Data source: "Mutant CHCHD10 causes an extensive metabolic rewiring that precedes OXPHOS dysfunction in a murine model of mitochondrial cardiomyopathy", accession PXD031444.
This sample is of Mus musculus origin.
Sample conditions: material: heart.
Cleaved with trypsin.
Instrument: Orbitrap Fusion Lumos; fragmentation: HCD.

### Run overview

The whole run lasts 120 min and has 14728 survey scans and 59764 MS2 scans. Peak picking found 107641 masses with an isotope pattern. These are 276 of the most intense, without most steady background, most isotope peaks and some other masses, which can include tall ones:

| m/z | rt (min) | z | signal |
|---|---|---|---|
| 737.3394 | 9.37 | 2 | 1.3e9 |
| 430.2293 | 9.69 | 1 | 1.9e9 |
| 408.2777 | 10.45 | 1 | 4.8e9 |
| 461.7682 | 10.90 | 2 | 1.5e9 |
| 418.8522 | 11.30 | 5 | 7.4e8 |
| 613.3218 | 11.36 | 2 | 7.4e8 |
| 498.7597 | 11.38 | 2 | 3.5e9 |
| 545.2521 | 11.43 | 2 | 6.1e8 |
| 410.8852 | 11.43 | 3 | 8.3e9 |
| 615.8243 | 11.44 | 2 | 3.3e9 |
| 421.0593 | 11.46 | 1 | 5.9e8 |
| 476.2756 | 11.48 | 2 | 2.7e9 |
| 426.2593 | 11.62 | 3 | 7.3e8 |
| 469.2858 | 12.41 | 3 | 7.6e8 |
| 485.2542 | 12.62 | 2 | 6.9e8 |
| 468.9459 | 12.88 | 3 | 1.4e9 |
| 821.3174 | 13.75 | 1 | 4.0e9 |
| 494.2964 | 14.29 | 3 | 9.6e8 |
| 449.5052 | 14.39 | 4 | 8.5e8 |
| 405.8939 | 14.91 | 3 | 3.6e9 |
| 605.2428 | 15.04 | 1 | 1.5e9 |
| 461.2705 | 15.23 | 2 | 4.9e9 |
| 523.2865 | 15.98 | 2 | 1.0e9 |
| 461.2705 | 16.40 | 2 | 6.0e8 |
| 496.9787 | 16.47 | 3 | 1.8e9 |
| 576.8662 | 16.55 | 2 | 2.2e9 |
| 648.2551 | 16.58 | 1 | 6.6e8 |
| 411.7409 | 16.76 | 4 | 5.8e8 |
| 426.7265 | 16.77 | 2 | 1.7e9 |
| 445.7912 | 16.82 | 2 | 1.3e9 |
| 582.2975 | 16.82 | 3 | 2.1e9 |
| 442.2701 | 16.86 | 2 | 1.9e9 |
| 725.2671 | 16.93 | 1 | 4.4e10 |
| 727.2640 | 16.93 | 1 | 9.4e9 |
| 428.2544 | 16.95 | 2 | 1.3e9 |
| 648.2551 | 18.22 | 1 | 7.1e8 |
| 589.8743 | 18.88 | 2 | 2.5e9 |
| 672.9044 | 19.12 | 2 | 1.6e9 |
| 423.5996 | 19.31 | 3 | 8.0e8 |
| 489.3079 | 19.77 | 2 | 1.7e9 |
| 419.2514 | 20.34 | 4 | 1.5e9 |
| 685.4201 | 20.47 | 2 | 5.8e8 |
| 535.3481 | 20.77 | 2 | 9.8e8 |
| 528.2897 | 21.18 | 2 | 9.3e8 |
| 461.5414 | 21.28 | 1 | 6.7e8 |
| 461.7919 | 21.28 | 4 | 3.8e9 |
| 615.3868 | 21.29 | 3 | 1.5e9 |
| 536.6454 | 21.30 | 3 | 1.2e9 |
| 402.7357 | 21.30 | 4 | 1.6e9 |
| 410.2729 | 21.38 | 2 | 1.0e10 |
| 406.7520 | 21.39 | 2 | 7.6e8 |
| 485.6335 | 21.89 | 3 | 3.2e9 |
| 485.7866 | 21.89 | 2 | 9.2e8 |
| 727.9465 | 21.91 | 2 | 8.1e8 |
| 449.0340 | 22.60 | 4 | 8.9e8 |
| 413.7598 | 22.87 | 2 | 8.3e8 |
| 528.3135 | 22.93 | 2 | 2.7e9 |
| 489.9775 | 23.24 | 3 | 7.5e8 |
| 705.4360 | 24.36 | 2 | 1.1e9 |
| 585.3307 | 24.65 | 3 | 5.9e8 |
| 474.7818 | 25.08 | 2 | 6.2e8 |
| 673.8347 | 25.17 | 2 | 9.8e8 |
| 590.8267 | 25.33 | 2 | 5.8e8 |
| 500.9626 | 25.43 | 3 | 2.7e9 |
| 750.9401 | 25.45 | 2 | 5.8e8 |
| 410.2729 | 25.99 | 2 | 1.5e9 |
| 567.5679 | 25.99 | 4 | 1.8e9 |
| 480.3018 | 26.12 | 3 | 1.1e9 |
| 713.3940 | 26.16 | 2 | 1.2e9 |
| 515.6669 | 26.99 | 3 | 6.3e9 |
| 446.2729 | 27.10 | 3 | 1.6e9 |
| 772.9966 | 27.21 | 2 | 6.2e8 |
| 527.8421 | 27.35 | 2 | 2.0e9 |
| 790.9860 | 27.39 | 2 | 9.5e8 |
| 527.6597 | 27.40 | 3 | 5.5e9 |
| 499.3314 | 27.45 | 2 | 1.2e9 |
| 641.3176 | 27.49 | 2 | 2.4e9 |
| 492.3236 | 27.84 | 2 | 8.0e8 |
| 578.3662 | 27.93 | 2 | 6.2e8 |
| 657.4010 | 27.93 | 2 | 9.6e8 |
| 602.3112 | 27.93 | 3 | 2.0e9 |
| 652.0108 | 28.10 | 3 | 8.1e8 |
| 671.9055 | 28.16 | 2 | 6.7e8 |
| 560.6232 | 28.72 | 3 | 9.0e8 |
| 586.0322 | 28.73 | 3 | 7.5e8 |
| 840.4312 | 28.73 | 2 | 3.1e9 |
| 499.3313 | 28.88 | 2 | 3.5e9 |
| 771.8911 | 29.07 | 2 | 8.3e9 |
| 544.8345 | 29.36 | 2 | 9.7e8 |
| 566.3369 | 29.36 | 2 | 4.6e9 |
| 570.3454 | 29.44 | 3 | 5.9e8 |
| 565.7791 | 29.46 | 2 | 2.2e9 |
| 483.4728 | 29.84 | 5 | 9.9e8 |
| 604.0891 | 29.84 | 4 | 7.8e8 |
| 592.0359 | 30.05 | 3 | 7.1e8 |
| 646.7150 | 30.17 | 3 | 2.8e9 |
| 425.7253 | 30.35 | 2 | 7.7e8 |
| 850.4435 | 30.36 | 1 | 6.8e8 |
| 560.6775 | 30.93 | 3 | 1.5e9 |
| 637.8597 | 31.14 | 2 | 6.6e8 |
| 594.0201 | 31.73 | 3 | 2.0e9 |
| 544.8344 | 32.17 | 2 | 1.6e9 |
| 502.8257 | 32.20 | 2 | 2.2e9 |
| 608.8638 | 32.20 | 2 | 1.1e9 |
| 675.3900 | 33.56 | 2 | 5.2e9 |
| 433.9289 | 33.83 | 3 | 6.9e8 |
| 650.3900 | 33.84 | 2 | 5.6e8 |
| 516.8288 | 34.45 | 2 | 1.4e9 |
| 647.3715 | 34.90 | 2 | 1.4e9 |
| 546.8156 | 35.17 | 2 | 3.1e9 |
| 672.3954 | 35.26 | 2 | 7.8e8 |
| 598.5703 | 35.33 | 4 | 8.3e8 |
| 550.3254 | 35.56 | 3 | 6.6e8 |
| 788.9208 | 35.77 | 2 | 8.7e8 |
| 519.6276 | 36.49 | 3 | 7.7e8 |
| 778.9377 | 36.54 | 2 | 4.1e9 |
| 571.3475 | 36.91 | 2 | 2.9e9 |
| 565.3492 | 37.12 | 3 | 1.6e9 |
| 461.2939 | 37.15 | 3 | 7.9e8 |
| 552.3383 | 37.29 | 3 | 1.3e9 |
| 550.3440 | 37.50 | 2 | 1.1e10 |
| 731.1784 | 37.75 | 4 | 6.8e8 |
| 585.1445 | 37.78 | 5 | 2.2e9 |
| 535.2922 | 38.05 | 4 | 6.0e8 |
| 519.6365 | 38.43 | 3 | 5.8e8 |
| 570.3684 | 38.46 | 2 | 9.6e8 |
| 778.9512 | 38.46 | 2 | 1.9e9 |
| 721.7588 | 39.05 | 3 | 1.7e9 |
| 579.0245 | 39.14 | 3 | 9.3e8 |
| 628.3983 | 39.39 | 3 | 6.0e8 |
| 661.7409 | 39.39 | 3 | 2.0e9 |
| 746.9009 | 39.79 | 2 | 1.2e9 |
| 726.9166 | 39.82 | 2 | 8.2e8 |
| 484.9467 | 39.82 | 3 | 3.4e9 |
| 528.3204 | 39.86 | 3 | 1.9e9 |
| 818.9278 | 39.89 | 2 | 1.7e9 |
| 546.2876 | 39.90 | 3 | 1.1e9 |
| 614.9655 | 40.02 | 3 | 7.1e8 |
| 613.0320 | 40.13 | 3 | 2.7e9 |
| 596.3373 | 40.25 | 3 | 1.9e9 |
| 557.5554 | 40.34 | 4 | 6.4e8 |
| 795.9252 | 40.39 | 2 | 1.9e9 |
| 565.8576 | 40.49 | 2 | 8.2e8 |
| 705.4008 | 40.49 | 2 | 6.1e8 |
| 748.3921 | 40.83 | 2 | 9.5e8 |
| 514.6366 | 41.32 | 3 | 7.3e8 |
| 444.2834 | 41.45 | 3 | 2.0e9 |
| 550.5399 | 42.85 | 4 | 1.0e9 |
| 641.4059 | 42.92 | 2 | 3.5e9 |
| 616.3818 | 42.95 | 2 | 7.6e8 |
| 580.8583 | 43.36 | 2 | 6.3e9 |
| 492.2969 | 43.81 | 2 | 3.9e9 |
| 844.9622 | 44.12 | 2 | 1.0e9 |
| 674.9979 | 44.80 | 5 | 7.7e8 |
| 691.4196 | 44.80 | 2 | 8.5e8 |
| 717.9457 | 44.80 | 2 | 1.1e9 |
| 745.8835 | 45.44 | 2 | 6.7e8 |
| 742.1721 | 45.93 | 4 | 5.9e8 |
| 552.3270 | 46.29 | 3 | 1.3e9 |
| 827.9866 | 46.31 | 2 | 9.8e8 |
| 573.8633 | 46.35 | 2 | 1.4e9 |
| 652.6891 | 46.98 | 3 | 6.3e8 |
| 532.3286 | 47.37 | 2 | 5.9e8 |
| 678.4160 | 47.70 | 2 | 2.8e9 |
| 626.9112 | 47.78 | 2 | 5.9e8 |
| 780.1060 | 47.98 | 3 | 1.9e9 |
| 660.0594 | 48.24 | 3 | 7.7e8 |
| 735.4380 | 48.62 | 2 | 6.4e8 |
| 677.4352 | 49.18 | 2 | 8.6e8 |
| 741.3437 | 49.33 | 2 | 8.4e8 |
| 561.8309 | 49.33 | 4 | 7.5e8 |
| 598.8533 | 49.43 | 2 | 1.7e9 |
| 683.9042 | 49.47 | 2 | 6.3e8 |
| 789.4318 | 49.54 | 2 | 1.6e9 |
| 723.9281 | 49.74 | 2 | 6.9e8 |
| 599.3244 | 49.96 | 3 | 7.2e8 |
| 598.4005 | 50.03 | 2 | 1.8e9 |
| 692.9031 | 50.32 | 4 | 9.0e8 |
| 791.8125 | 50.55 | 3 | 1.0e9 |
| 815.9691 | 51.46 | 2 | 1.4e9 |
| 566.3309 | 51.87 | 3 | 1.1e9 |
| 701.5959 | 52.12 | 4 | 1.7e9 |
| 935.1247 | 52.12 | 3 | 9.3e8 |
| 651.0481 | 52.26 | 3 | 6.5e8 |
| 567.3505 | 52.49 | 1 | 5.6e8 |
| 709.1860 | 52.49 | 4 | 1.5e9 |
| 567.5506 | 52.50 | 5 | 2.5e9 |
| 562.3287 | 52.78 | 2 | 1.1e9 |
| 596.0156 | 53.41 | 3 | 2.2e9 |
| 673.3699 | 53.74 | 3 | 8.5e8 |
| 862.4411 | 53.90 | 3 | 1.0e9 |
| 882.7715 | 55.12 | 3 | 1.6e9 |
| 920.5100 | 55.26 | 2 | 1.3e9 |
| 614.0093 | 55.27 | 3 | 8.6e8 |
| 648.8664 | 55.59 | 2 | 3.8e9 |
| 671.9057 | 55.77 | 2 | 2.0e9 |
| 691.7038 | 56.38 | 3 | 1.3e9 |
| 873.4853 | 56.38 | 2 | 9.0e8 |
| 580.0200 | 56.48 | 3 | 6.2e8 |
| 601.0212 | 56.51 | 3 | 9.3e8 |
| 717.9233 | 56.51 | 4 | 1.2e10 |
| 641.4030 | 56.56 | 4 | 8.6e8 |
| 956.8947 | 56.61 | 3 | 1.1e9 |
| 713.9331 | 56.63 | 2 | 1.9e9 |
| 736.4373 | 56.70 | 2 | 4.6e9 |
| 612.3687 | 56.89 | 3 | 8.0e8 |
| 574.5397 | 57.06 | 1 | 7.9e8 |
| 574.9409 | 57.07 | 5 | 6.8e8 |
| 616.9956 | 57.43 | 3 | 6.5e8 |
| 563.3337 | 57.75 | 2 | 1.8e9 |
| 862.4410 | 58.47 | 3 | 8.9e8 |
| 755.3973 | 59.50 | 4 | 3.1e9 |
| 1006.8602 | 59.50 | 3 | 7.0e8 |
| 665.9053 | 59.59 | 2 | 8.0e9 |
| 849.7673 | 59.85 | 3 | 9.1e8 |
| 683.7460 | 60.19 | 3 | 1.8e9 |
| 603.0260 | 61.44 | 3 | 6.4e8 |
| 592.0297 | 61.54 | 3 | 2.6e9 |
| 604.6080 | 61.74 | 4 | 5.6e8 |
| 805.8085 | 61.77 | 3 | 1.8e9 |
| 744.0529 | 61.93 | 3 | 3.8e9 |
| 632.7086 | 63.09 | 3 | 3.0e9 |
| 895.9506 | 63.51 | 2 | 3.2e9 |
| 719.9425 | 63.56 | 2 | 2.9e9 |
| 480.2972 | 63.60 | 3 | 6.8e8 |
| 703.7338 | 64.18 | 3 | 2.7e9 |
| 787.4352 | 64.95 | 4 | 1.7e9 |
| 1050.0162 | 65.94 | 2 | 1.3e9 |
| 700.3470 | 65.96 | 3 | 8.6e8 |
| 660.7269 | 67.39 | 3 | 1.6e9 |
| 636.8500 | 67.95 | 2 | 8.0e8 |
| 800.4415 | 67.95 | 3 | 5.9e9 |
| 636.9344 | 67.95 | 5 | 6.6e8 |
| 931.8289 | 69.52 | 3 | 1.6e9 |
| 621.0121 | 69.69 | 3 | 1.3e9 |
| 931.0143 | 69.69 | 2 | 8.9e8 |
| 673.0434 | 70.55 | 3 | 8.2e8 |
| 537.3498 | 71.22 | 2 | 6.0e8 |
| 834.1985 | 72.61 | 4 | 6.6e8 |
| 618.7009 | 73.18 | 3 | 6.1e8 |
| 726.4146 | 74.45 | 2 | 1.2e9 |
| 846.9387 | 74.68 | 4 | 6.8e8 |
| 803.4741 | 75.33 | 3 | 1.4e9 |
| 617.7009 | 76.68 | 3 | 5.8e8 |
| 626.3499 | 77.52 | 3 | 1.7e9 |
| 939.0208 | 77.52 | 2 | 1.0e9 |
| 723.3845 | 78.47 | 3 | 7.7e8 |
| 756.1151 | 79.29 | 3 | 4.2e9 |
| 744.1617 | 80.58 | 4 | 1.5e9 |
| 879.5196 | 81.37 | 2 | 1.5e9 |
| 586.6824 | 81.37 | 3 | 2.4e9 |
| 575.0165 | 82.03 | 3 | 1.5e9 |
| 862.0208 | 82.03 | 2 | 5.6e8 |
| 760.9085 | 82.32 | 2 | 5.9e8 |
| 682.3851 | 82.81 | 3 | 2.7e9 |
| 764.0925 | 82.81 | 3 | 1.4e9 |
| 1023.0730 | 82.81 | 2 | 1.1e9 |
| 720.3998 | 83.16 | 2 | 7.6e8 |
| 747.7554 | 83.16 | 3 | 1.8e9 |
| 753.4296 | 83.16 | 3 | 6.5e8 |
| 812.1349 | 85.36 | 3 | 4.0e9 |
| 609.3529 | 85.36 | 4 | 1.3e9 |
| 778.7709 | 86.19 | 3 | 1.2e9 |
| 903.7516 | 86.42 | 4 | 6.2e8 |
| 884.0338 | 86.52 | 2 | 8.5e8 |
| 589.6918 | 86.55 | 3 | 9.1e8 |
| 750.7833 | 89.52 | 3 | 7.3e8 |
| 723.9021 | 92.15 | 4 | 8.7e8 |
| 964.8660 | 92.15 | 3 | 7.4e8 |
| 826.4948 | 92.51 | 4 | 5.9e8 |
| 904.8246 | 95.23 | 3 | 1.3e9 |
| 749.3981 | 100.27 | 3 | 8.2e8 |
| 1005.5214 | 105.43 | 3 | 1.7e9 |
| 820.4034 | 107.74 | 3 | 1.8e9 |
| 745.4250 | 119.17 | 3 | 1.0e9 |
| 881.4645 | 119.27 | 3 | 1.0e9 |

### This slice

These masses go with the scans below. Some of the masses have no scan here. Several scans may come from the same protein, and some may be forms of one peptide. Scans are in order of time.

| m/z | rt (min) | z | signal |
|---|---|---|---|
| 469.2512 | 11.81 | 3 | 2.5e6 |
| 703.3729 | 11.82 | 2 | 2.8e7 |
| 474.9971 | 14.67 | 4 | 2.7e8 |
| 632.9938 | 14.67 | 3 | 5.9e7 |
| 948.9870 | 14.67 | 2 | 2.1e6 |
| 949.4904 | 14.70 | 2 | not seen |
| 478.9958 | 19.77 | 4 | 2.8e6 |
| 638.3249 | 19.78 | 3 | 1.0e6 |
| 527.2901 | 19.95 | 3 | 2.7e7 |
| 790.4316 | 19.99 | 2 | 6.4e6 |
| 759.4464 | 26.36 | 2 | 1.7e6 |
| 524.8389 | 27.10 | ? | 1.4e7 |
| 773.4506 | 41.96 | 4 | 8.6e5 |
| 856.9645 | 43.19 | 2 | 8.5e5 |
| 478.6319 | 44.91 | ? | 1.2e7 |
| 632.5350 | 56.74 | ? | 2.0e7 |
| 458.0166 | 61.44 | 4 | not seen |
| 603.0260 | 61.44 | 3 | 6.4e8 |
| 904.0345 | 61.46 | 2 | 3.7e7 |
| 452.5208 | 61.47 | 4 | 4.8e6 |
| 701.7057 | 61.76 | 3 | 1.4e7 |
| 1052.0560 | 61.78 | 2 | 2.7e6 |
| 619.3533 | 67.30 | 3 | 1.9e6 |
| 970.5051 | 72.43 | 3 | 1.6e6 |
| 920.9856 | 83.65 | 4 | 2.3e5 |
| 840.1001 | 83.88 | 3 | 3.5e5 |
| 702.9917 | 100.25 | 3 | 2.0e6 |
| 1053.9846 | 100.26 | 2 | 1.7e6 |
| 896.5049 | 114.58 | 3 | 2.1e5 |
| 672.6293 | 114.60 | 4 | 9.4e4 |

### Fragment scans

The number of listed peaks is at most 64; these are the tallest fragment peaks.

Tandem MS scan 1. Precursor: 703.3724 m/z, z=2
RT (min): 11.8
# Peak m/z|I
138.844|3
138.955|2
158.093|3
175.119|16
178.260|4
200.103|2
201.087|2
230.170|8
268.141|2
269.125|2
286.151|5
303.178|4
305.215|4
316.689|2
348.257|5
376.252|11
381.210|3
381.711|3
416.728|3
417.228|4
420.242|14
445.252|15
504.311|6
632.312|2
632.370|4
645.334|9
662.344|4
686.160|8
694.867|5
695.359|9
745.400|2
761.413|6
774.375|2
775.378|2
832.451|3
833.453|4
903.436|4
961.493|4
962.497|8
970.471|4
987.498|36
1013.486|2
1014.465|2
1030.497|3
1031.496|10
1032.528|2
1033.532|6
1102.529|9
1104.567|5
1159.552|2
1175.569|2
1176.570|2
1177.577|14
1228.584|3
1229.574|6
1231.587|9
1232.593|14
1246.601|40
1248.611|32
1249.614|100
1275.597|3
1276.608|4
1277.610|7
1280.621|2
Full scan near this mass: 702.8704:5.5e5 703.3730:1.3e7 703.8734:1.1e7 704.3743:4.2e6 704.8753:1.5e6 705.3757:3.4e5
Best match: [+304.2071]-AQQEAEAAQR - confident, 99%
Source protein: Tubulin-folding cofactor B (Tbcb, Q9D1E6)
Fragment assignments:
158.093: y1-NH3
175.119: y1
286.151: y2-NH3
303.178: y2
305.215: intact tag
348.257: a1
376.252: b1
445.252: y4
504.311: b2
632.370: b3
645.334: y6
761.413: b4
774.375: y7
832.451: b5
961.493: b6
1030.497: y9
1032.528: b7

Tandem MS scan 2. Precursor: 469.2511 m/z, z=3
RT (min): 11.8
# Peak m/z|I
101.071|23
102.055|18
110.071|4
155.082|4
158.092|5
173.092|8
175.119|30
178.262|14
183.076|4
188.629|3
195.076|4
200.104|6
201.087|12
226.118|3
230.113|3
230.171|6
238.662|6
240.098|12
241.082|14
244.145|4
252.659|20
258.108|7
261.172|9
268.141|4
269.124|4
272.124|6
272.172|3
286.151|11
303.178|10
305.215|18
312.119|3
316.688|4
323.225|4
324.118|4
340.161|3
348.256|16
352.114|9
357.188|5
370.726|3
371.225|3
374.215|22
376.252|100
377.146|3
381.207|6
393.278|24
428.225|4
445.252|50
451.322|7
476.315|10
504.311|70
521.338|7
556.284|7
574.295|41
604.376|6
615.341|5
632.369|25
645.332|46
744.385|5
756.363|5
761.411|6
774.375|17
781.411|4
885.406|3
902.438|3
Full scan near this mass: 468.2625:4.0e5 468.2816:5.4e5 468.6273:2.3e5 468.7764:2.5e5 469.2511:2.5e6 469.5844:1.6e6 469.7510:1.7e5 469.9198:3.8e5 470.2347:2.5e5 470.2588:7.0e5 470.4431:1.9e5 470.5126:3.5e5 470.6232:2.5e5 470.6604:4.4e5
The same neutral mass as scan 1, at another charge and at about the same time. The peaks in common include that scan's b2, b3, b4, y1, y2, y4, y6 and y7.
Best match: [+304.2071]-AQQEAEAAQR - confident, 99%
Source protein: Tubulin-folding cofactor B (Tbcb, Q9D1E6)
Fragment assignments:
101.071: immonium Q
102.055: immonium E
158.092: y1-NH3
173.092: int(EA-CO)
175.119: y1
183.076: int(EA-H2O)
200.104: int(AQ)
201.087: int(EA)
230.113: int(QE-CO)
240.098: int(QE-H2O)
258.108: int(QE)
272.124: int(AEA)
286.151: y2-NH3
303.178: y2
305.215: intact tag
348.256: a1
357.188: y3-NH3
374.215: y3
376.252: b1
428.225: y4-NH3
445.252: y4
476.315: a2
504.311: b2
556.284: y5-H2O
574.295: y5
604.376: a3
615.341: b3-NH3
632.369: b3
645.332: y6
744.385: b4-NH3
756.363: y7-H2O
761.411: b4
774.375: y7
885.406: y8-NH3
902.438: y8

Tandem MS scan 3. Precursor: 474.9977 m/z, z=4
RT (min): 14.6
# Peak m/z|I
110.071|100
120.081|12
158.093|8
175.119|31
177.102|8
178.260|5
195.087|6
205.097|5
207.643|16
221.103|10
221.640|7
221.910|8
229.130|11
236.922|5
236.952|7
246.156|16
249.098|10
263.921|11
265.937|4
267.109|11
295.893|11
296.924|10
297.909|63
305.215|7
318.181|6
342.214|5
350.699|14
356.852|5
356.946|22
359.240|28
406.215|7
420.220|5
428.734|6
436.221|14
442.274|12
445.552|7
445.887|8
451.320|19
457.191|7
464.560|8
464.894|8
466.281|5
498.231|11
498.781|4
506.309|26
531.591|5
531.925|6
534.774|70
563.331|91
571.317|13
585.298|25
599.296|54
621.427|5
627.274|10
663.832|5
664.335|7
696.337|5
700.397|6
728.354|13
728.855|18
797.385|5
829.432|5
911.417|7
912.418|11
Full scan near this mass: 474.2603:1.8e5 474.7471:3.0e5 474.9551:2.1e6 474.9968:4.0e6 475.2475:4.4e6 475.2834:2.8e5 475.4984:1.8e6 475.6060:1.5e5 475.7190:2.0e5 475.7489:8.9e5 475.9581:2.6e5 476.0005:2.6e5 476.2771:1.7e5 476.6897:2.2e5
Best match: [+304.2071]-HEERPDEHGFIAR - confident, 99%
Source protein: Heat shock protein beta-6 (Hspb6, Q5EBG6)
Fragment assignments:
110.071: immonium H
120.081: immonium F
158.093: y1-NH3
175.119: y1
177.102: int(GF-CO)
195.087: int(HG)
205.097: int(GF)
221.640: b1++
229.130: y2-NH3
246.156: y2
249.098: int(EH-H2O)
267.109: int(EH)
305.215: intact tag
318.181: int(GFI)
342.214: y3-NH3
350.699: y6++
356.852: b6+++
359.240: y3
406.215: y7-H2O++
420.220: b4-NH3++
428.734: b4++
442.274: b1
445.552: b8+++
445.887: b8+++ iso1
464.560: b9+++
464.894: b9+++ iso1
498.231: int(ERPD)
506.309: y4
534.774: b6++
563.331: y5
571.317: b2
599.296: b7++
663.832: y11++
664.335: y11++ iso1
696.337: b9++
728.354: y12++
728.855: y12++ iso1
829.432: y7

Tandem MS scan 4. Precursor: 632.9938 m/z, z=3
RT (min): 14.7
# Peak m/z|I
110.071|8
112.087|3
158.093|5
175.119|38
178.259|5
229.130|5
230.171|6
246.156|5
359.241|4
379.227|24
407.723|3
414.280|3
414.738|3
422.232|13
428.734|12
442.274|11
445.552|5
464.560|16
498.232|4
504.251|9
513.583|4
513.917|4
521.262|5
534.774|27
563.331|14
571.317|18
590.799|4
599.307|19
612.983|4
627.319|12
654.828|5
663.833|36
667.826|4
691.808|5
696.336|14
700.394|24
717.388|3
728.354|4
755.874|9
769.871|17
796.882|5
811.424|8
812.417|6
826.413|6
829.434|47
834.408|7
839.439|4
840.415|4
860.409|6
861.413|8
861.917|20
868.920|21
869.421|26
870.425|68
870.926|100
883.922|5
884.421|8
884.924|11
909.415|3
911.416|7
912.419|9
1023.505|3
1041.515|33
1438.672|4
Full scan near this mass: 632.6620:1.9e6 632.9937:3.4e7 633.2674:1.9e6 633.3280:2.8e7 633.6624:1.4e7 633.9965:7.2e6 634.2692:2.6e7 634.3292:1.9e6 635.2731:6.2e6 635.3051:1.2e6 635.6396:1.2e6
The same neutral mass as scan 3, in a different charge state and at about the same time. The peaks in common include scan 3's b9++, y1, y2, y3, y5, y7, y11++ and y12++.
Best match: [+304.2071]-HEERPDEHGFIAR - confident, 99%
Source protein: Heat shock protein beta-6 (Hspb6, Q5EBG6)
Fragment assignments:
110.071: immonium H
112.087: immonium R-NH3
158.093: y1-NH3
175.119: y1
229.130: y2-NH3
246.156: y2
359.241: y3
414.280: a1
428.734: b4++
442.274: b1
498.232: int(ERPD)
521.262: y9++
534.774: b6++
563.331: y5
571.317: b2
590.799: y10-NH3++
599.307: y10++
627.319: prec-NH3+++
654.828: y11-H2O++
663.833: y11++
667.826: b8++
696.336: b9++
700.394: y6
728.354: y12++
769.871: b10++
811.424: y7-H2O
826.413: b11++
829.434: y7
839.439: b4-NH3
1023.505: y9-H2O
1041.515: y9
1438.672: y12-NH3

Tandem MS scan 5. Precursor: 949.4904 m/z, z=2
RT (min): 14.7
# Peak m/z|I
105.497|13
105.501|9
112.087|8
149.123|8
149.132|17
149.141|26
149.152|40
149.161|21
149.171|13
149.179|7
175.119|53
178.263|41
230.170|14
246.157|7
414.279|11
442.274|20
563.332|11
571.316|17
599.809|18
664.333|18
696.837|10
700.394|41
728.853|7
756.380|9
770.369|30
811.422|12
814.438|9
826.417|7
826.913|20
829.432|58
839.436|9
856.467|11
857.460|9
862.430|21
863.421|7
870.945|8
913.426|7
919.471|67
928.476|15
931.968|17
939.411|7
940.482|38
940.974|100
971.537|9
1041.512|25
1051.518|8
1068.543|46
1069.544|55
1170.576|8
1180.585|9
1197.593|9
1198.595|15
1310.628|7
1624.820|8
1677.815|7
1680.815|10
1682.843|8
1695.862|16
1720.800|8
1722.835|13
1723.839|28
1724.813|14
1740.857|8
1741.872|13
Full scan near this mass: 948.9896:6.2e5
Best match: [+304.2071]-HEERPDEHGFIAR picked at isotope +1 - confident, 99%
Source protein: Heat shock protein beta-6 (Hspb6, Q5EBG6)
Fragment assignments:
112.087: immonium R-NH3
175.119: y1
246.157: y2
414.279: a1
442.274: b1
563.332: y5
571.316: b2
700.394: y6
811.422: y7-H2O
826.417: b11++
826.913: b11++ iso1
829.432: y7
839.436: b4-NH3
856.467: b4
940.482: prec-NH3++
1041.512: y9
1051.518: b6-NH3
1068.543: b6
1069.544: b6 iso1
1180.585: y10-NH3
1197.593: b7
1198.595: b7 iso1
1722.835: b12
1723.839: b12 iso1

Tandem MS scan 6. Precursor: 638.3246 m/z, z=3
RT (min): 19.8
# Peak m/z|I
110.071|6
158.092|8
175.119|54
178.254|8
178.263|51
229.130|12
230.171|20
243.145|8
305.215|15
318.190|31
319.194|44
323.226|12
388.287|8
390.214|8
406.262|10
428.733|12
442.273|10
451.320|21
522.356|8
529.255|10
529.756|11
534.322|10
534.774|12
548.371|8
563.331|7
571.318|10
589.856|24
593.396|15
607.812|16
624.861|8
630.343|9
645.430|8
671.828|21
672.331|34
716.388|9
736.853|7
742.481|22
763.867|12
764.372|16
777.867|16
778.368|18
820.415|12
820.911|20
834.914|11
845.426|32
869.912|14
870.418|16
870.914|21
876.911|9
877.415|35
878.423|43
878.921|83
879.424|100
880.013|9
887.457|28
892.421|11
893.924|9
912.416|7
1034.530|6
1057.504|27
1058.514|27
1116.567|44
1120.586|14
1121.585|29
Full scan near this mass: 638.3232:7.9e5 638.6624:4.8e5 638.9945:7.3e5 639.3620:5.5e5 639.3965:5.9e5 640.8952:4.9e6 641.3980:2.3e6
Against scan 3, the neutral mass is about 15.99 Da heavier. The peaks in common include scan 3's b1, b2, b4++, b6++, y1 and y5. Moved by the same mass, divided by the ion's charge: that scan's y7 to 845.426, y11++ to 671.828.
Best match: [+304.2071]-HEERPDEH[+15.9949]GFIAR - fairly confident, 90%
Source protein: Heat shock protein beta-6 (Hspb6, Q5EBG6)
Fragment assignments:
110.071: immonium H
158.092: y1-NH3
175.119: y1
229.130: y2-NH3
305.215: intact tag
428.733: b4++
442.273: b1
529.255: y9++
529.756: y9++ iso1
534.774: b6++
563.331: y5
571.318: b2
671.828: y11++
672.331: y11++ iso1
716.388: y6
777.867: b10++
778.368: b10++ iso1
845.426: y7
1057.504: y9
1058.514: y9 iso1

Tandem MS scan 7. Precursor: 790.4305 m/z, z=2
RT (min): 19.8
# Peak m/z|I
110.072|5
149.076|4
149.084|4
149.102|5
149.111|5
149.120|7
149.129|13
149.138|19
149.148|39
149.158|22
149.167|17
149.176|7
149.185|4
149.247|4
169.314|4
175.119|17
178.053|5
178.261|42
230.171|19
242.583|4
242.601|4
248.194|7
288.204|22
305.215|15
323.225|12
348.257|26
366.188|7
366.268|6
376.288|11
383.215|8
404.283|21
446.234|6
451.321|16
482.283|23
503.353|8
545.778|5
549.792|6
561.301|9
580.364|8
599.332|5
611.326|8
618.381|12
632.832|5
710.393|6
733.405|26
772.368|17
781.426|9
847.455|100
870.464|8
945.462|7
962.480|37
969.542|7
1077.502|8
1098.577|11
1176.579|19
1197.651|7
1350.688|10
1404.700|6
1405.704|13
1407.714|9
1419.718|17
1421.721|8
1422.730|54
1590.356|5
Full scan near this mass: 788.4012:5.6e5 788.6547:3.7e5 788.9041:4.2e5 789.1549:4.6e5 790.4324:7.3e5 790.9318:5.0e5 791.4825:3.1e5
Best match: [+304.2071]-VVDDHVEVHAR - confident, 99%
Source protein: Heat shock protein beta-6 (Hspb6, Q5EBG6)
Fragment assignments:
110.072: immonium H
175.119: y1
305.215: intact tag
366.188: y3-NH3
376.288: a1
383.215: y3
404.283: b1
482.283: y4
503.353: b2
549.792: b7++
599.332: b8++
611.326: y5
618.381: b3
710.393: y6
733.405: b4
781.426: prec-H2O++
847.455: y7
870.464: b5
945.462: y8-NH3
962.480: y8
969.542: b6
1077.502: y9
1098.577: b7
1176.579: y10
1197.651: b8

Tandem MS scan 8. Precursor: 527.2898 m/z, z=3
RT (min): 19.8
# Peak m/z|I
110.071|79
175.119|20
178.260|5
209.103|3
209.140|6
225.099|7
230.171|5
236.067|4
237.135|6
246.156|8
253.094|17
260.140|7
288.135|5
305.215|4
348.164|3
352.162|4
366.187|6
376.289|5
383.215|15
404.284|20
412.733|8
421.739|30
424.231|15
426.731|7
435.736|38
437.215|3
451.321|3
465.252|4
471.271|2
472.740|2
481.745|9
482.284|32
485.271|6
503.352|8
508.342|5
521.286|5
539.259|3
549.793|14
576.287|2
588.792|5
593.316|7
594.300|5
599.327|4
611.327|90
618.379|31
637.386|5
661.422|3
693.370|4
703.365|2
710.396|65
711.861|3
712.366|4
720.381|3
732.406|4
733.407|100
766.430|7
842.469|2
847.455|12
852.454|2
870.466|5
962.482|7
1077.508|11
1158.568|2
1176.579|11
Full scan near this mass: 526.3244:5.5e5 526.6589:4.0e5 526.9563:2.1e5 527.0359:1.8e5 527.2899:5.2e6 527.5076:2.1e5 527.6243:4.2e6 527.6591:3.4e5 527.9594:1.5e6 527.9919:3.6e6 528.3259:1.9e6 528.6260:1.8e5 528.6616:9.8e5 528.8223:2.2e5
The same neutral mass as scan 7, in a different charge state and at about the same time. The peaks in common include scan 7's y3, y4, y5, y6, y7, y8, y9 and y10.
Best match: [+304.2071]-VVDDHVEVHAR - confident, 99%
Source protein: Heat shock protein beta-6 (Hspb6, Q5EBG6)
Fragment assignments:
110.071: immonium H
175.119: y1
209.103: int(HA)
209.140: int(HV-CO)
225.099: int(DH-CO)
237.135: int(HV)
246.156: y2
253.094: int(DH)
305.215: intact tag
352.162: int(DHV)
366.187: y3-NH3
376.289: a1
383.215: y3
404.284: b1
424.231: y7++
426.731: b5-H2O++
435.736: b5++
437.215: int(EVHA)
472.740: y8-H2O++
481.745: y8++
482.284: y4
485.271: b6++
503.352: b2
521.286: prec-H2O+++
539.259: y9++
549.793: b7++
588.792: y10++
593.316: y5-H2O
594.300: y5-NH3
599.327: b8++
611.327: y5
618.379: b3
693.370: y6-NH3
710.396: y6
733.407: b4
842.469: a5
847.455: y7
852.454: b5-H2O
870.466: b5
962.482: y8
1077.508: y9
1158.568: y10-H2O
1176.579: y10

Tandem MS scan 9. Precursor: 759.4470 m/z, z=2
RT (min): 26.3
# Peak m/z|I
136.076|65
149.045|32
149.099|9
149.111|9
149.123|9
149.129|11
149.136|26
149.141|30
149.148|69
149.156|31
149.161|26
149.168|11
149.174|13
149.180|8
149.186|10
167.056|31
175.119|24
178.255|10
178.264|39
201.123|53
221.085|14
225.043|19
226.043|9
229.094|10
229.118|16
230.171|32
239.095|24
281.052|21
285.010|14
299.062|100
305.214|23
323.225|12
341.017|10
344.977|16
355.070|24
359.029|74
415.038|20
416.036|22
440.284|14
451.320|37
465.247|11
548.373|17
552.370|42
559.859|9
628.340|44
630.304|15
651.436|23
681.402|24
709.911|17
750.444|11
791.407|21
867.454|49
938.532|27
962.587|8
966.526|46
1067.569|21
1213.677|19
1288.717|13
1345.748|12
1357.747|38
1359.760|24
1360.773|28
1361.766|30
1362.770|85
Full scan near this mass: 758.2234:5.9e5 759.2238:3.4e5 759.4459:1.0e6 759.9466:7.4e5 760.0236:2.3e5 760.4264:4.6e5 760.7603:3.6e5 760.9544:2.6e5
Best match: unknown

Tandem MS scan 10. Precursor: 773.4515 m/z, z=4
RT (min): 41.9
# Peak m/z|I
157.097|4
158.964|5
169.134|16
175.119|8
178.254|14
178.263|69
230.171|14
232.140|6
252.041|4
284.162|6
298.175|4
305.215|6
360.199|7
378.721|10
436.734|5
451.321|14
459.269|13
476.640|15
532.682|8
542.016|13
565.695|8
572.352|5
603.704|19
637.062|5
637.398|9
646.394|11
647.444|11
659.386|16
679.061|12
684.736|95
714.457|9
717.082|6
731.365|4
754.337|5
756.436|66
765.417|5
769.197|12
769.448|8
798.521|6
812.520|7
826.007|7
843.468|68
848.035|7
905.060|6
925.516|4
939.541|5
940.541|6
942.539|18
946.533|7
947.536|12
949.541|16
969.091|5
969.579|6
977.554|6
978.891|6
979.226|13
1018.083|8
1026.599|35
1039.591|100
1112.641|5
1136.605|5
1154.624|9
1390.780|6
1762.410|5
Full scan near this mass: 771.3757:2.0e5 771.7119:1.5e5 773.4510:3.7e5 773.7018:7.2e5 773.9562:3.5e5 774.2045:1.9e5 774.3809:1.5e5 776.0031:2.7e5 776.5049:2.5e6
Best match: [+304.2071]-EK[+304.2071]K[+304.2071]EPVANQDPVSPSLVQGR - confident, 99%
Source protein: Muscarinic acetylcholine receptor M2 (Chrm2, Q9ERZ4)
Fragment assignments:
175.119: y1
232.140: y2
284.162: int(PVS)
298.175: int(PSL)
305.215: intact tag
360.199: y3
378.721: y7++
459.269: y4
476.640: b4+++
542.016: b6+++
565.695: b7+++
572.352: y5
603.704: b8+++
646.394: b9+++
659.386: y6
684.736: b10+++
714.457: b4++
717.082: b11+++
756.436: y7
769.197: prec-NH3++++
769.448: prec-NH3++++ iso1
812.520: b6++
843.468: y8
848.035: b7++
905.060: b8++
925.516: y9-NH3
942.539: y9
969.091: b9++
1018.083: b10-NH3++
1026.599: b10++
1039.591: y10
1136.605: y11-H2O
1154.624: y11

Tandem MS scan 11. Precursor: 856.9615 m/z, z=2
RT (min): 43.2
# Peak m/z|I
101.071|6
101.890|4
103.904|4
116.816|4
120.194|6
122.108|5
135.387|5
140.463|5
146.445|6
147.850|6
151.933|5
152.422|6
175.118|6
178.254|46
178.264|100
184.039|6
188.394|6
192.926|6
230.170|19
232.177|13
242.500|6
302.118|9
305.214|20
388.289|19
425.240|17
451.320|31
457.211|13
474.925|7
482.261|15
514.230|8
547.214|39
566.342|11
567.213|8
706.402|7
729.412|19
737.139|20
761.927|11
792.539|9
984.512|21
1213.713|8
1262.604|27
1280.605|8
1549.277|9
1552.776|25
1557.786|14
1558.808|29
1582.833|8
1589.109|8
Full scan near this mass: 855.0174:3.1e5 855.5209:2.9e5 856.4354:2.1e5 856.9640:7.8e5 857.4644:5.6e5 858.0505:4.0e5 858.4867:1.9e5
Best match: [+42.0106]-MQSYK[+304.2071]YDK[+304.2071] - tentative, 45%
Source protein: Phospholipid phosphatase 3 (Plpp3, Q99JY8), if the peptide is right
Fragment assignments:
101.071: immonium Q
302.118: b2
305.214: intact tag
451.320: y1
566.342: y2
706.402: y6++
729.412: y3
761.927: y7-NH3++
984.512: b5
1262.604: b7

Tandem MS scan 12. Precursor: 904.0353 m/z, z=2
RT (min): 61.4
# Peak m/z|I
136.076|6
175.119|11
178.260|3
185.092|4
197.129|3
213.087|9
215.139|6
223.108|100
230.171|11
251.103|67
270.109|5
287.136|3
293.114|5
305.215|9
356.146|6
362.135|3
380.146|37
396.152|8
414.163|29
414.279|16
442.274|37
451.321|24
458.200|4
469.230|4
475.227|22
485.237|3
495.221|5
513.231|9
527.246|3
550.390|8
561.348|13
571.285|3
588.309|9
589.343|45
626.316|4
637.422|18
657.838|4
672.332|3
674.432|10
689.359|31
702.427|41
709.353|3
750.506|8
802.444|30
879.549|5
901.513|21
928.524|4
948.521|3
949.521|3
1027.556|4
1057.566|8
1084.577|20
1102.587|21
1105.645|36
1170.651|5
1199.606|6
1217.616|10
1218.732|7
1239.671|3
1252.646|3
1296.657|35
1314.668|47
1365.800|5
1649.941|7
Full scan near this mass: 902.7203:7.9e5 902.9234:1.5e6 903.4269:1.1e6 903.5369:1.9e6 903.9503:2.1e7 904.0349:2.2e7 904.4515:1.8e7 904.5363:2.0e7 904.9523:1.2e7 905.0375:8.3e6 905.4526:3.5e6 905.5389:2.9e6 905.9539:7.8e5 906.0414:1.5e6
Best match: [+304.2071]-HFLPEEISVK[+304.2071] - confident, 99%
Source protein: Heat shock protein beta-6 (Hspb6, Q5EBG6)
Fragment assignments:
305.215: intact tag
356.146: int(PEE)
414.279: a1
442.274: b1
451.321: y1
469.230: int(LPEE)
550.390: y2
561.348: a2
589.343: b2
637.422: y3
674.432: a3
702.427: b3
750.506: y4
879.549: y5
928.524: b5
1057.566: b6
1105.645: y7
1170.651: b7
1218.732: y8
1239.671: b8-H2O
1365.800: y9

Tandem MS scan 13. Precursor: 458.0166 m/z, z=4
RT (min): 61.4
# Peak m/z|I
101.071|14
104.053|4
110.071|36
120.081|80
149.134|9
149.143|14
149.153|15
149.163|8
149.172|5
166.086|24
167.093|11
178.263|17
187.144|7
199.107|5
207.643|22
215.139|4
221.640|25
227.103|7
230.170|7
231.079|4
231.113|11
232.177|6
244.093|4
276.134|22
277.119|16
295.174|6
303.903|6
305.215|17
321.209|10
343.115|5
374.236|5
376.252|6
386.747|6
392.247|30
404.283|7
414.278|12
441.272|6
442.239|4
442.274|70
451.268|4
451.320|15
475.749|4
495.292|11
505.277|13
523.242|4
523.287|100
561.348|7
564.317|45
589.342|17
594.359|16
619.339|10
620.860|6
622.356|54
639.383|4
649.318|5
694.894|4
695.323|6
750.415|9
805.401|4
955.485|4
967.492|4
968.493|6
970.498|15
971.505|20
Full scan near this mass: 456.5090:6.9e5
Best match: none found

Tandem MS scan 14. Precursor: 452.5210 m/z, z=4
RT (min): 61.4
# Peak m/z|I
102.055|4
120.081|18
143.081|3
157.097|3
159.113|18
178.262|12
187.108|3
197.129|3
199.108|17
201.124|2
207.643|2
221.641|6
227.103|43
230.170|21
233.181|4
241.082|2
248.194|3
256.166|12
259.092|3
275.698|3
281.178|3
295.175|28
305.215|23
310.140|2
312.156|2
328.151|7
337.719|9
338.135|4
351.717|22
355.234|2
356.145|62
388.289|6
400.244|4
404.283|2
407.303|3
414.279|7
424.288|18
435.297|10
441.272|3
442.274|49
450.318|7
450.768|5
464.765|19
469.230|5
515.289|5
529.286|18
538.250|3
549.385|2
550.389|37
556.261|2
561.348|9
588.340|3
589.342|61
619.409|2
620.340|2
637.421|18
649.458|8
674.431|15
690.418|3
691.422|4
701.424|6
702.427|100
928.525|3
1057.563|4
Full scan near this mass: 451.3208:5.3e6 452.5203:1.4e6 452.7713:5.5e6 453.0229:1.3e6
The same neutral mass as scan 12, in a different charge state and at about the same time. Recurring here: scan 12's b1, b2, b3, b5, b6, y2 and y3.
Best match: [+304.2071]-HFLPEEISVK[+304.2071] - confident, 99%
Source protein: Heat shock protein beta-6 (Hspb6, Q5EBG6)
Fragment assignments:
102.055: immonium E
120.081: immonium F
159.113: int(SV-CO)
187.108: int(SV)
199.108: int(PE-CO)
201.124: int(IS)
221.641: b1++
227.103: int(PE)
241.082: int(EE-H2O)
259.092: int(EE)
275.698: y2++
295.175: b2++
305.215: intact tag
338.135: int(PEE-H2O)
351.717: b3++
356.145: int(PEE)
400.244: b4++
414.279: a1
442.274: b1
464.765: b5++
469.230: int(LPEE)
529.286: b6++
550.389: y2
556.261: int(PEEIS)
561.348: a2
589.342: b2
619.409: y3-H2O
620.340: b8-H2O++
637.421: y3
674.431: a3
702.427: b3
928.525: b5
1057.563: b6

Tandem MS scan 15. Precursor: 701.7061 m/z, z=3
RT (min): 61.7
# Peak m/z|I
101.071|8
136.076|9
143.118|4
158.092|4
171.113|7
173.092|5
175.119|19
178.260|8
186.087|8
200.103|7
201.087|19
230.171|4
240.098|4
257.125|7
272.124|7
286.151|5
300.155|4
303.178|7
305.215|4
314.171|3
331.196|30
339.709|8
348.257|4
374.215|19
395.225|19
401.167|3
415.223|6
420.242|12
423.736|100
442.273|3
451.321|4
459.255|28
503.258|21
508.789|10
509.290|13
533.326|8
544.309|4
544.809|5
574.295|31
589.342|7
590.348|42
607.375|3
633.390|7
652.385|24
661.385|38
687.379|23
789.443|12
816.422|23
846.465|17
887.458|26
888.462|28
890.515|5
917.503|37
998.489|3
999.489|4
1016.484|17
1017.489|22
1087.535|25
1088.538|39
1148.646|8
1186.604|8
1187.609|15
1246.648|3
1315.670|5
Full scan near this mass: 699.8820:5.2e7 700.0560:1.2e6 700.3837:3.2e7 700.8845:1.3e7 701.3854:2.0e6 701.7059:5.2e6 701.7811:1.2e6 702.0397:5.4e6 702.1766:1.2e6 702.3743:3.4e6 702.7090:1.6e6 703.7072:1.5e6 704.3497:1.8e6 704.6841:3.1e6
Best match: [+304.2071]-DLGAQGAVAEAELAEAQR - confident, 99%
Source protein: Laminin subunit alpha-5 (Lama5, Q61001)
Fragment assignments:
101.071: immonium Q
143.118: int(LG-CO)
158.092: y1-NH3
171.113: int(LG)
173.092: int(AE-CO)
175.119: y1
186.087: int(QG)
200.103: int(AQ)
201.087: int(AE)
257.125: int(GAQ)
272.124: int(AEA)
286.151: y2-NH3
300.155: int(VAE)
303.178: y2
305.215: intact tag
314.171: int(AEL)
374.215: y3
401.167: int(AEAE)
420.242: b1
503.258: y4
533.326: b2
574.295: y5
590.348: b3
633.390: a4
661.385: b4
687.379: y6
789.443: b5
816.422: y7
846.465: b6
887.458: y8
888.462: y8 iso1
917.503: b7
998.489: y9-H2O
1087.535: y10
1186.604: y11

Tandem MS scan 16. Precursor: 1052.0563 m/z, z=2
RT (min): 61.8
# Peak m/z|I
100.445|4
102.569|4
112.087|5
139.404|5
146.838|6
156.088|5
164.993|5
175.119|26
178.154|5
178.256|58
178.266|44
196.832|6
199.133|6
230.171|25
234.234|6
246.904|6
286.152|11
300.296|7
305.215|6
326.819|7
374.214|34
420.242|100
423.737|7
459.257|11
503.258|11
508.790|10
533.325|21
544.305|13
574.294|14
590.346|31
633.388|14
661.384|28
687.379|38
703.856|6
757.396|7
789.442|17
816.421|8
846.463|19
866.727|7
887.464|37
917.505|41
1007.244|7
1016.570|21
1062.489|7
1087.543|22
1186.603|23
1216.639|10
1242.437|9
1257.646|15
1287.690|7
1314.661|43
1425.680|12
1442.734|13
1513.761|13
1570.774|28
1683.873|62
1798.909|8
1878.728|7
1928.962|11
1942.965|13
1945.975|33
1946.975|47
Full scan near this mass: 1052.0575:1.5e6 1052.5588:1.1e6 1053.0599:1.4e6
The same neutral mass as scan 15, at another charge and at about the same time. Shared peaks include scan 15's y3, y4, y5, y6, y7, y8, y10 and y11.
Best match: [+304.2071]-DLGAQGAVAEAELAEAQR - confident, 99%
Source protein: Laminin subunit alpha-5 (Lama5, Q61001)
Fragment assignments:
112.087: immonium R-NH3
175.119: y1
286.152: y2-NH3
305.215: intact tag
374.214: y3
420.242: b1
503.258: y4
533.325: b2
574.294: y5
590.346: b3
633.388: a4
661.384: b4
687.379: y6
789.442: b5
816.421: y7
846.463: b6
887.464: y8
917.505: b7
1016.570: b8
1087.543: y10
1186.603: y11
1216.639: b10
1257.646: y12
1287.690: b11
1314.661: y13
1425.680: y14-NH3
1442.734: y14
1513.761: y15
1570.774: y16
1683.873: y17

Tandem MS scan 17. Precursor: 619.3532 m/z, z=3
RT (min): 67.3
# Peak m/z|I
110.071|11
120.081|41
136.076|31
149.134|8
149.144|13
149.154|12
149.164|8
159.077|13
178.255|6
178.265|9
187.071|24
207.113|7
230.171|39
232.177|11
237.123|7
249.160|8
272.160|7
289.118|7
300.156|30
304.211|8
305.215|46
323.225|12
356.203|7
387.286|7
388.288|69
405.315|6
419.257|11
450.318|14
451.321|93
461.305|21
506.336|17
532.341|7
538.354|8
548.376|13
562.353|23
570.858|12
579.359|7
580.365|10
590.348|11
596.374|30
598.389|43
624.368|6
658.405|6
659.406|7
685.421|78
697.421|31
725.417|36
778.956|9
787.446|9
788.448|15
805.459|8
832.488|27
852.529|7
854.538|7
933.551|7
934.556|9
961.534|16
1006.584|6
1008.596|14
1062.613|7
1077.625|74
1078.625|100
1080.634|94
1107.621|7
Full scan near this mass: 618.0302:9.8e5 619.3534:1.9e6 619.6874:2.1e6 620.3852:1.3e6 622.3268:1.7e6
Best match: DAIYK[+304.2071]EFSFK[+304.2071] - confident, 99%
Source protein: Pterin-4-alpha-carbinolamine dehydratase 2 (Pcbd2, Q9CZL5)
Fragment assignments:
120.081: immonium F
136.076: immonium Y
159.077: a2
187.071: b2
272.160: a3
300.156: b3
305.215: intact tag
451.321: y1
598.389: y2
685.421: y3
697.421: y6++
725.417: int(YK[+304.2071]E)
778.956: y7++
832.488: y4
961.534: y5

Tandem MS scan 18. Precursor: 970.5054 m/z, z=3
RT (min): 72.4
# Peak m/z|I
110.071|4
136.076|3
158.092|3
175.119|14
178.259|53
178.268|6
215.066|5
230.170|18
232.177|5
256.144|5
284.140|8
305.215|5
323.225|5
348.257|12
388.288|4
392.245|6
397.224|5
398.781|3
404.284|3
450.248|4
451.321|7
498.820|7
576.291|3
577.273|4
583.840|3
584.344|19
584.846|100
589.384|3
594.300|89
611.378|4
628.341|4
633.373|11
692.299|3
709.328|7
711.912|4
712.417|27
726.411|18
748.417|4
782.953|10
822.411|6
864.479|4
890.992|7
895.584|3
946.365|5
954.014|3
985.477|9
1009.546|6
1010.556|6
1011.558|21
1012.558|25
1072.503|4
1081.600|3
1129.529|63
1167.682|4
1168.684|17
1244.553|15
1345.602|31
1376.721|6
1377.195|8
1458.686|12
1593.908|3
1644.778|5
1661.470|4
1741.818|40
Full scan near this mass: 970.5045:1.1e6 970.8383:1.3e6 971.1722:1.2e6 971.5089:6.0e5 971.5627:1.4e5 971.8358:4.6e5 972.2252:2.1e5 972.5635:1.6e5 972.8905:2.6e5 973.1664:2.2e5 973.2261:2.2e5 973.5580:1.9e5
Best match: [+304.2071]-SK[+304.2071]ATGDPWLTDGSYLDGSGFAR - confident, 99%
Source protein: Laminin subunit alpha-5 (Lama5, Q61001)
Fragment assignments:
136.076: immonium Y
158.092: y1-NH3
175.119: y1
256.144: int(PW-CO)
284.140: int(PW)
305.215: intact tag
392.245: b1
397.224: int(PWL)
450.248: y4
498.820: b4++
576.291: y6-H2O
577.273: y6-NH3
584.846: b6++
594.300: y6
633.373: b7++
692.299: y7-NH3
709.328: y7
726.411: b8++
782.953: b9++
822.411: y8
890.992: b11++
895.584: b3
954.014: b13-H2O++
985.477: y9
1072.503: y10
1129.529: y11
1168.684: b6
1244.553: y12
1345.602: y13
1458.686: y14
1644.778: y15
1741.818: y16

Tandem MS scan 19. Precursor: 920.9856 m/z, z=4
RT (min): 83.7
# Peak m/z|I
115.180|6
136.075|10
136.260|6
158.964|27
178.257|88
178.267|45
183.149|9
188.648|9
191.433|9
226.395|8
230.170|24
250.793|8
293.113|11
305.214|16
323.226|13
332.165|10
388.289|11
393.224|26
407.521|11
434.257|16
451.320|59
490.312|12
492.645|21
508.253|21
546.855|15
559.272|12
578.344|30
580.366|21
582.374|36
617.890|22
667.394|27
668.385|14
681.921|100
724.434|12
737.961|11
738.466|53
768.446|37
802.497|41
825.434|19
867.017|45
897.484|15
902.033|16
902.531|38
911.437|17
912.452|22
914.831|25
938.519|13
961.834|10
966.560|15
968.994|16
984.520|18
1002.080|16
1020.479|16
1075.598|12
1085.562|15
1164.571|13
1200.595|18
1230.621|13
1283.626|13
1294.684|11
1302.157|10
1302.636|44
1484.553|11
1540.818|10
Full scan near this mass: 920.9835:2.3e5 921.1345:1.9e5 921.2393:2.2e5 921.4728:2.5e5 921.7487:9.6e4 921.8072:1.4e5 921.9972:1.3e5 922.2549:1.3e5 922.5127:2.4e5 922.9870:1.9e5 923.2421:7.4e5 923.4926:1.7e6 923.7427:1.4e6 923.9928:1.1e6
Best match: [+304.2071]-K[+304.2071]NQLAAQIQEAQAM[+15.9949]LAM[+15.9949]DTSETSEK[+304.2071] - confident, 99%
Source protein: Laminin subunit alpha-5 (Lama5, Q61001)
Fragment assignments:
305.214: intact tag
332.165: int(AM[+15.9949]L)
451.320: y1
490.312: b3++
546.855: b4++
580.366: y2
582.374: b5++
617.890: b6++
667.394: y3
681.921: b7++
738.466: b8++
768.446: y4
802.497: b9++
867.017: b10++
897.484: y5
902.531: b11++
966.560: b12++
984.520: y6
1002.080: b13++
1075.598: b14++
1085.562: y7
1200.595: y8
1283.626: y9-CH4SO

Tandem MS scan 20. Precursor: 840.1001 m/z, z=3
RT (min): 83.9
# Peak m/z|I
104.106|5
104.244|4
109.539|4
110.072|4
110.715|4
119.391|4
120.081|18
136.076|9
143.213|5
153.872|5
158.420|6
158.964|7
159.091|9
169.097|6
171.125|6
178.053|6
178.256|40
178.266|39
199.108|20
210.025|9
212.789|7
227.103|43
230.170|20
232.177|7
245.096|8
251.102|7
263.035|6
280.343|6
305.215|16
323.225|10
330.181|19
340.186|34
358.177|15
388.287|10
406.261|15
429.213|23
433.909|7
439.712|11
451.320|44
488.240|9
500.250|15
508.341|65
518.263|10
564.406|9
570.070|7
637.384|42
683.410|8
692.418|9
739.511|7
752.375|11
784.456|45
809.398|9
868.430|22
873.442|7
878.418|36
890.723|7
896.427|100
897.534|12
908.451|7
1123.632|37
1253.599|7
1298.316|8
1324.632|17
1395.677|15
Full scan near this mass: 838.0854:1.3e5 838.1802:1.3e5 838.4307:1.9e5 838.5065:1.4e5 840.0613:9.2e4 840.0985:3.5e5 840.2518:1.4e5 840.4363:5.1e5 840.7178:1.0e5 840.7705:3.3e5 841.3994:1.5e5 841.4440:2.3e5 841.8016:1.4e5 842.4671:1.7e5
Best match: [+304.2071]-TWC[+57.0215]GSPPYAAPELFEGK[+304.2071] - fairly confident, 90%
Source protein: Serine/threonine-protein kinase SIK3 (Sik3, Q6P4S6)
Fragment assignments:
120.081: immonium F
136.076: immonium Y
159.091: immonium W
169.097: int(AP)
199.108: int(PE-CO)
227.103: int(PE)
305.215: intact tag
340.186: int(PEL)
358.177: int(PPY)
406.261: b1
429.213: int(PPYA)
451.320: y1
500.250: int(PPYAA)
508.341: y2
637.384: y3
752.375: b3
784.456: y4
809.398: b4
868.430: a5
878.418: b5-H2O
896.427: b5
897.534: y5
1123.632: y7
1253.599: b8
1324.632: b9
1395.677: b10

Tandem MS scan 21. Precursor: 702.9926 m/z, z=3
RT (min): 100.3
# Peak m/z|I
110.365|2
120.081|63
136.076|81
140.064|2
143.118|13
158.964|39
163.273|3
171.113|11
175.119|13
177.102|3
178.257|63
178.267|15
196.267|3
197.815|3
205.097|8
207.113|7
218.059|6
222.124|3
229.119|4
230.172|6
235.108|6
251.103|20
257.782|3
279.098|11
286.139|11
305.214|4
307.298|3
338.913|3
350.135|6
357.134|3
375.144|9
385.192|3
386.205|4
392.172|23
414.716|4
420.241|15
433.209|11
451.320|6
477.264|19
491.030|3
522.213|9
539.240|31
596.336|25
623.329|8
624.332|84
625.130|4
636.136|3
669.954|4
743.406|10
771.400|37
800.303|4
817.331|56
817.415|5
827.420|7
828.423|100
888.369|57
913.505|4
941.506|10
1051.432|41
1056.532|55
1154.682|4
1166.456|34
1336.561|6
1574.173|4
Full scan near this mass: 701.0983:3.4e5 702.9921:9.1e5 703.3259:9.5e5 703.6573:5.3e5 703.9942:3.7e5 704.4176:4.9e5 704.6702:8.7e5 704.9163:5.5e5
Best match: [+304.2071]-DGFFGLDYADYFGC[+57.0215]R - confident, 99%
Source protein: Laminin subunit alpha-5 (Lama5, Q61001)
Fragment assignments:
120.081: immonium F
136.076: immonium Y
143.118: int(GL-CO)
171.113: int(GL)
175.119: y1
177.102: int(GF-CO)
205.097: int(GF)
207.113: int(YA-CO)
218.059: int(GC[+57.0215])
229.119: int(LD)
235.108: int(YA)
251.103: int(DY-CO)
279.098: int(DY)
286.139: int(GLD)
305.214: intact tag
350.135: int(DYA)
375.144: y3-NH3
392.172: y3
420.241: b1
433.209: int(FGLD)
477.264: b2
522.213: y4-NH3
539.240: y4
596.336: a3
624.332: b3
743.406: a4
771.400: b4
800.303: y6-NH3
817.331: y6
828.423: b5
888.369: y7
941.506: b6
1051.432: y8
1056.532: b7
1166.456: y9
1336.561: y11

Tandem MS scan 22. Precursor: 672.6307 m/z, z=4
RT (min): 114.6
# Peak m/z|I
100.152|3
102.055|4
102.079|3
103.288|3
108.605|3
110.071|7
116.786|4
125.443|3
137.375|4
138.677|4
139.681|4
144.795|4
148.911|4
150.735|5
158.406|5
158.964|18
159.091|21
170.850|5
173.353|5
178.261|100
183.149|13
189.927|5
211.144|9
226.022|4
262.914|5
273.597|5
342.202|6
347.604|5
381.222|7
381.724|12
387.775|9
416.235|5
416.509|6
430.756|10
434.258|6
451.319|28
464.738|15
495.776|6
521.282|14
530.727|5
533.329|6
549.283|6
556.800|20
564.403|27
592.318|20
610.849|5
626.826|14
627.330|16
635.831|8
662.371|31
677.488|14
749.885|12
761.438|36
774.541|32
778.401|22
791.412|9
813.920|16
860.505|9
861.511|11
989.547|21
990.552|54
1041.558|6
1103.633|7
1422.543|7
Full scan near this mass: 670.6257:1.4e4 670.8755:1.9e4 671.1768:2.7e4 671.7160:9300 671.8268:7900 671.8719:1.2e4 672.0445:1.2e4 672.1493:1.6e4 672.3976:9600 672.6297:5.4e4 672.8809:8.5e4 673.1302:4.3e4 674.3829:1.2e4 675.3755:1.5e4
Best match: [+304.2071]-EDLEHLAASLDGAWTPLLK[+304.2071] - confident, 99%
Source protein: Laminin subunit alpha-5 (Lama5, Q61001)
Fragment assignments:
102.055: immonium E
110.071: immonium H
159.091: immonium W
183.149: int(PL-CO)
211.144: int(PL)
387.775: y4++
434.258: b1
451.319: y1
464.738: b5++
521.282: b6++
549.283: b2
556.800: b7++
564.403: y2
592.318: b8++
626.826: b9-H2O++
627.330: b9-H2O++ iso1
635.831: b9++
662.371: b3
677.488: y3
749.885: b11++
774.541: y4
778.401: b12++
791.412: b4
813.920: b13++
1041.558: b6

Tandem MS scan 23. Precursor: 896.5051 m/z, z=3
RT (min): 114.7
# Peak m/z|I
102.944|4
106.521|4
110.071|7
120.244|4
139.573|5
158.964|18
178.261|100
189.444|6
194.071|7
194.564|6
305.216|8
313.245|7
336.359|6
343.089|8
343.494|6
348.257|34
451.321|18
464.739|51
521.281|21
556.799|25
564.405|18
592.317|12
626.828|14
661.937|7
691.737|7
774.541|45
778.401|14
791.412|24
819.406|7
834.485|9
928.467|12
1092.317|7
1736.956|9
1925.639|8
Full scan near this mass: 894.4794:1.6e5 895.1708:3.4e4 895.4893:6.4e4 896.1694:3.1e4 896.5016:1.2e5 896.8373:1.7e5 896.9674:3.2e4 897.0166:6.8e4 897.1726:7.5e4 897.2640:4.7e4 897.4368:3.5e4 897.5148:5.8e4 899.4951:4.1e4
The same neutral mass as scan 22, at another charge and at about the same time. Recurring here: scan 22's b5++, b6++, b7++, b8++, b12++, y1, y2 and y4.
Best match: [+304.2071]-EDLEHLAASLDGAWTPLLK[+304.2071] - confident, 99%
Source protein: Laminin subunit alpha-5 (Lama5, Q61001)
Fragment assignments:
110.071: immonium H
305.216: intact tag
451.321: y1
464.739: b5++
521.281: b6++
556.799: b7++
564.405: y2
592.317: b8++
626.828: b9-H2O++
774.541: y4
778.401: b12++
791.412: b4
928.467: b5

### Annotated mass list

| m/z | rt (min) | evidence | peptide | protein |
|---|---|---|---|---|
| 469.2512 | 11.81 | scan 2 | [+304.2071]-AQQEAEAAQR | Tbcb |
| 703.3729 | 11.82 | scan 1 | [+304.2071]-AQQEAEAAQR | Tbcb |
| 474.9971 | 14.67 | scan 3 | [+304.2071]-HEERPDEHGFIAR | Hspb6 |
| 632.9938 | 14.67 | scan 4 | [+304.2071]-HEERPDEHGFIAR | Hspb6 |
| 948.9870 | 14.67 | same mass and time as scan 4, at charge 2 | [+304.2071]-HEERPDEHGFIAR | Hspb6 |
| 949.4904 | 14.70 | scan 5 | [+304.2071]-HEERPDEHGFIAR picked at isotope +1 | Hspb6 |
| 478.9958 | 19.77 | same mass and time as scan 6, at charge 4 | [+304.2071]-HEERPDEH[+15.9949]GFIAR | Hspb6 |
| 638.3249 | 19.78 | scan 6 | [+304.2071]-HEERPDEH[+15.9949]GFIAR | Hspb6 |
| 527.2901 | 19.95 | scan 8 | [+304.2071]-VVDDHVEVHAR | Hspb6 |
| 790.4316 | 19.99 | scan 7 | [+304.2071]-VVDDHVEVHAR | Hspb6 |
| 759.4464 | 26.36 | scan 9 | unassigned | - |
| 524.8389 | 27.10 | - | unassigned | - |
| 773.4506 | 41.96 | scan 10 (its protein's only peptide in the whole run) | [+304.2071]-EK[+304.2071]K[+304.2071]EPVANQDPVSPSLVQGR | Chrm2 (rests on one peptide) |
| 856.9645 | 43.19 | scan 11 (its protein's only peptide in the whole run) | [+42.0106]-MQSYK[+304.2071]YDK[+304.2071] (only a guess) | Plpp3, if the peptide is right (rests on one peptide) |
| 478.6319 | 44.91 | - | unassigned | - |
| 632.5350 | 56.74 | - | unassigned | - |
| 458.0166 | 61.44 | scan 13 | unassigned | - |
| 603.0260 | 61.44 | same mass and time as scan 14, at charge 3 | [+304.2071]-HFLPEEISVK[+304.2071] | Hspb6 |
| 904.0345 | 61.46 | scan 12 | [+304.2071]-HFLPEEISVK[+304.2071] | Hspb6 |
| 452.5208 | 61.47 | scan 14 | [+304.2071]-HFLPEEISVK[+304.2071] | Hspb6 |
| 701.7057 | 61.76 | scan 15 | [+304.2071]-DLGAQGAVAEAELAEAQR | Lama5 |
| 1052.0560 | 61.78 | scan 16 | [+304.2071]-DLGAQGAVAEAELAEAQR | Lama5 |
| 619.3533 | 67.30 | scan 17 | DAIYK[+304.2071]EFSFK[+304.2071] | Pcbd2 |
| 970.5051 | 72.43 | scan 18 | [+304.2071]-SK[+304.2071]ATGDPWLTDGSYLDGSGFAR | Lama5 |
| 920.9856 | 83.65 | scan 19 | [+304.2071]-K[+304.2071]NQLAAQIQEAQAM[+15.9949]LAM[+15.9949]DTSETSEK[+304.2071] | Lama5 |
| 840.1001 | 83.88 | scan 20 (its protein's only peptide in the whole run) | [+304.2071]-TWC[+57.0215]GSPPYAAPELFEGK[+304.2071] | Sik3 (rests on one peptide) |
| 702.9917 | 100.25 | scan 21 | [+304.2071]-DGFFGLDYADYFGC[+57.0215]R | Lama5 |
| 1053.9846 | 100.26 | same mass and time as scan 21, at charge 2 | [+304.2071]-DGFFGLDYADYFGC[+57.0215]R | Lama5 |
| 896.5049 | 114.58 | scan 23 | [+304.2071]-EDLEHLAASLDGAWTPLLK[+304.2071] | Lama5 |
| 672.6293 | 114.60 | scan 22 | [+304.2071]-EDLEHLAASLDGAWTPLLK[+304.2071] | Lama5 |

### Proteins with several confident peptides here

- Scans 3, 4, 5, 6, 7, 8, 12 and 14: 3 peptides of Heat shock protein beta-6 (Hspb6, Q5EBG6). These scans cover residues 82-115 of its 162 residues.
- Scans 15, 16, 18, 19, 21, 22 and 23: 5 peptides of Laminin subunit alpha-5 (Lama5, Q61001). These scans cover residues 818-832, 2332-2349, 2454-2472, 2606-2630 and 2936-2957 of its 3718 residues.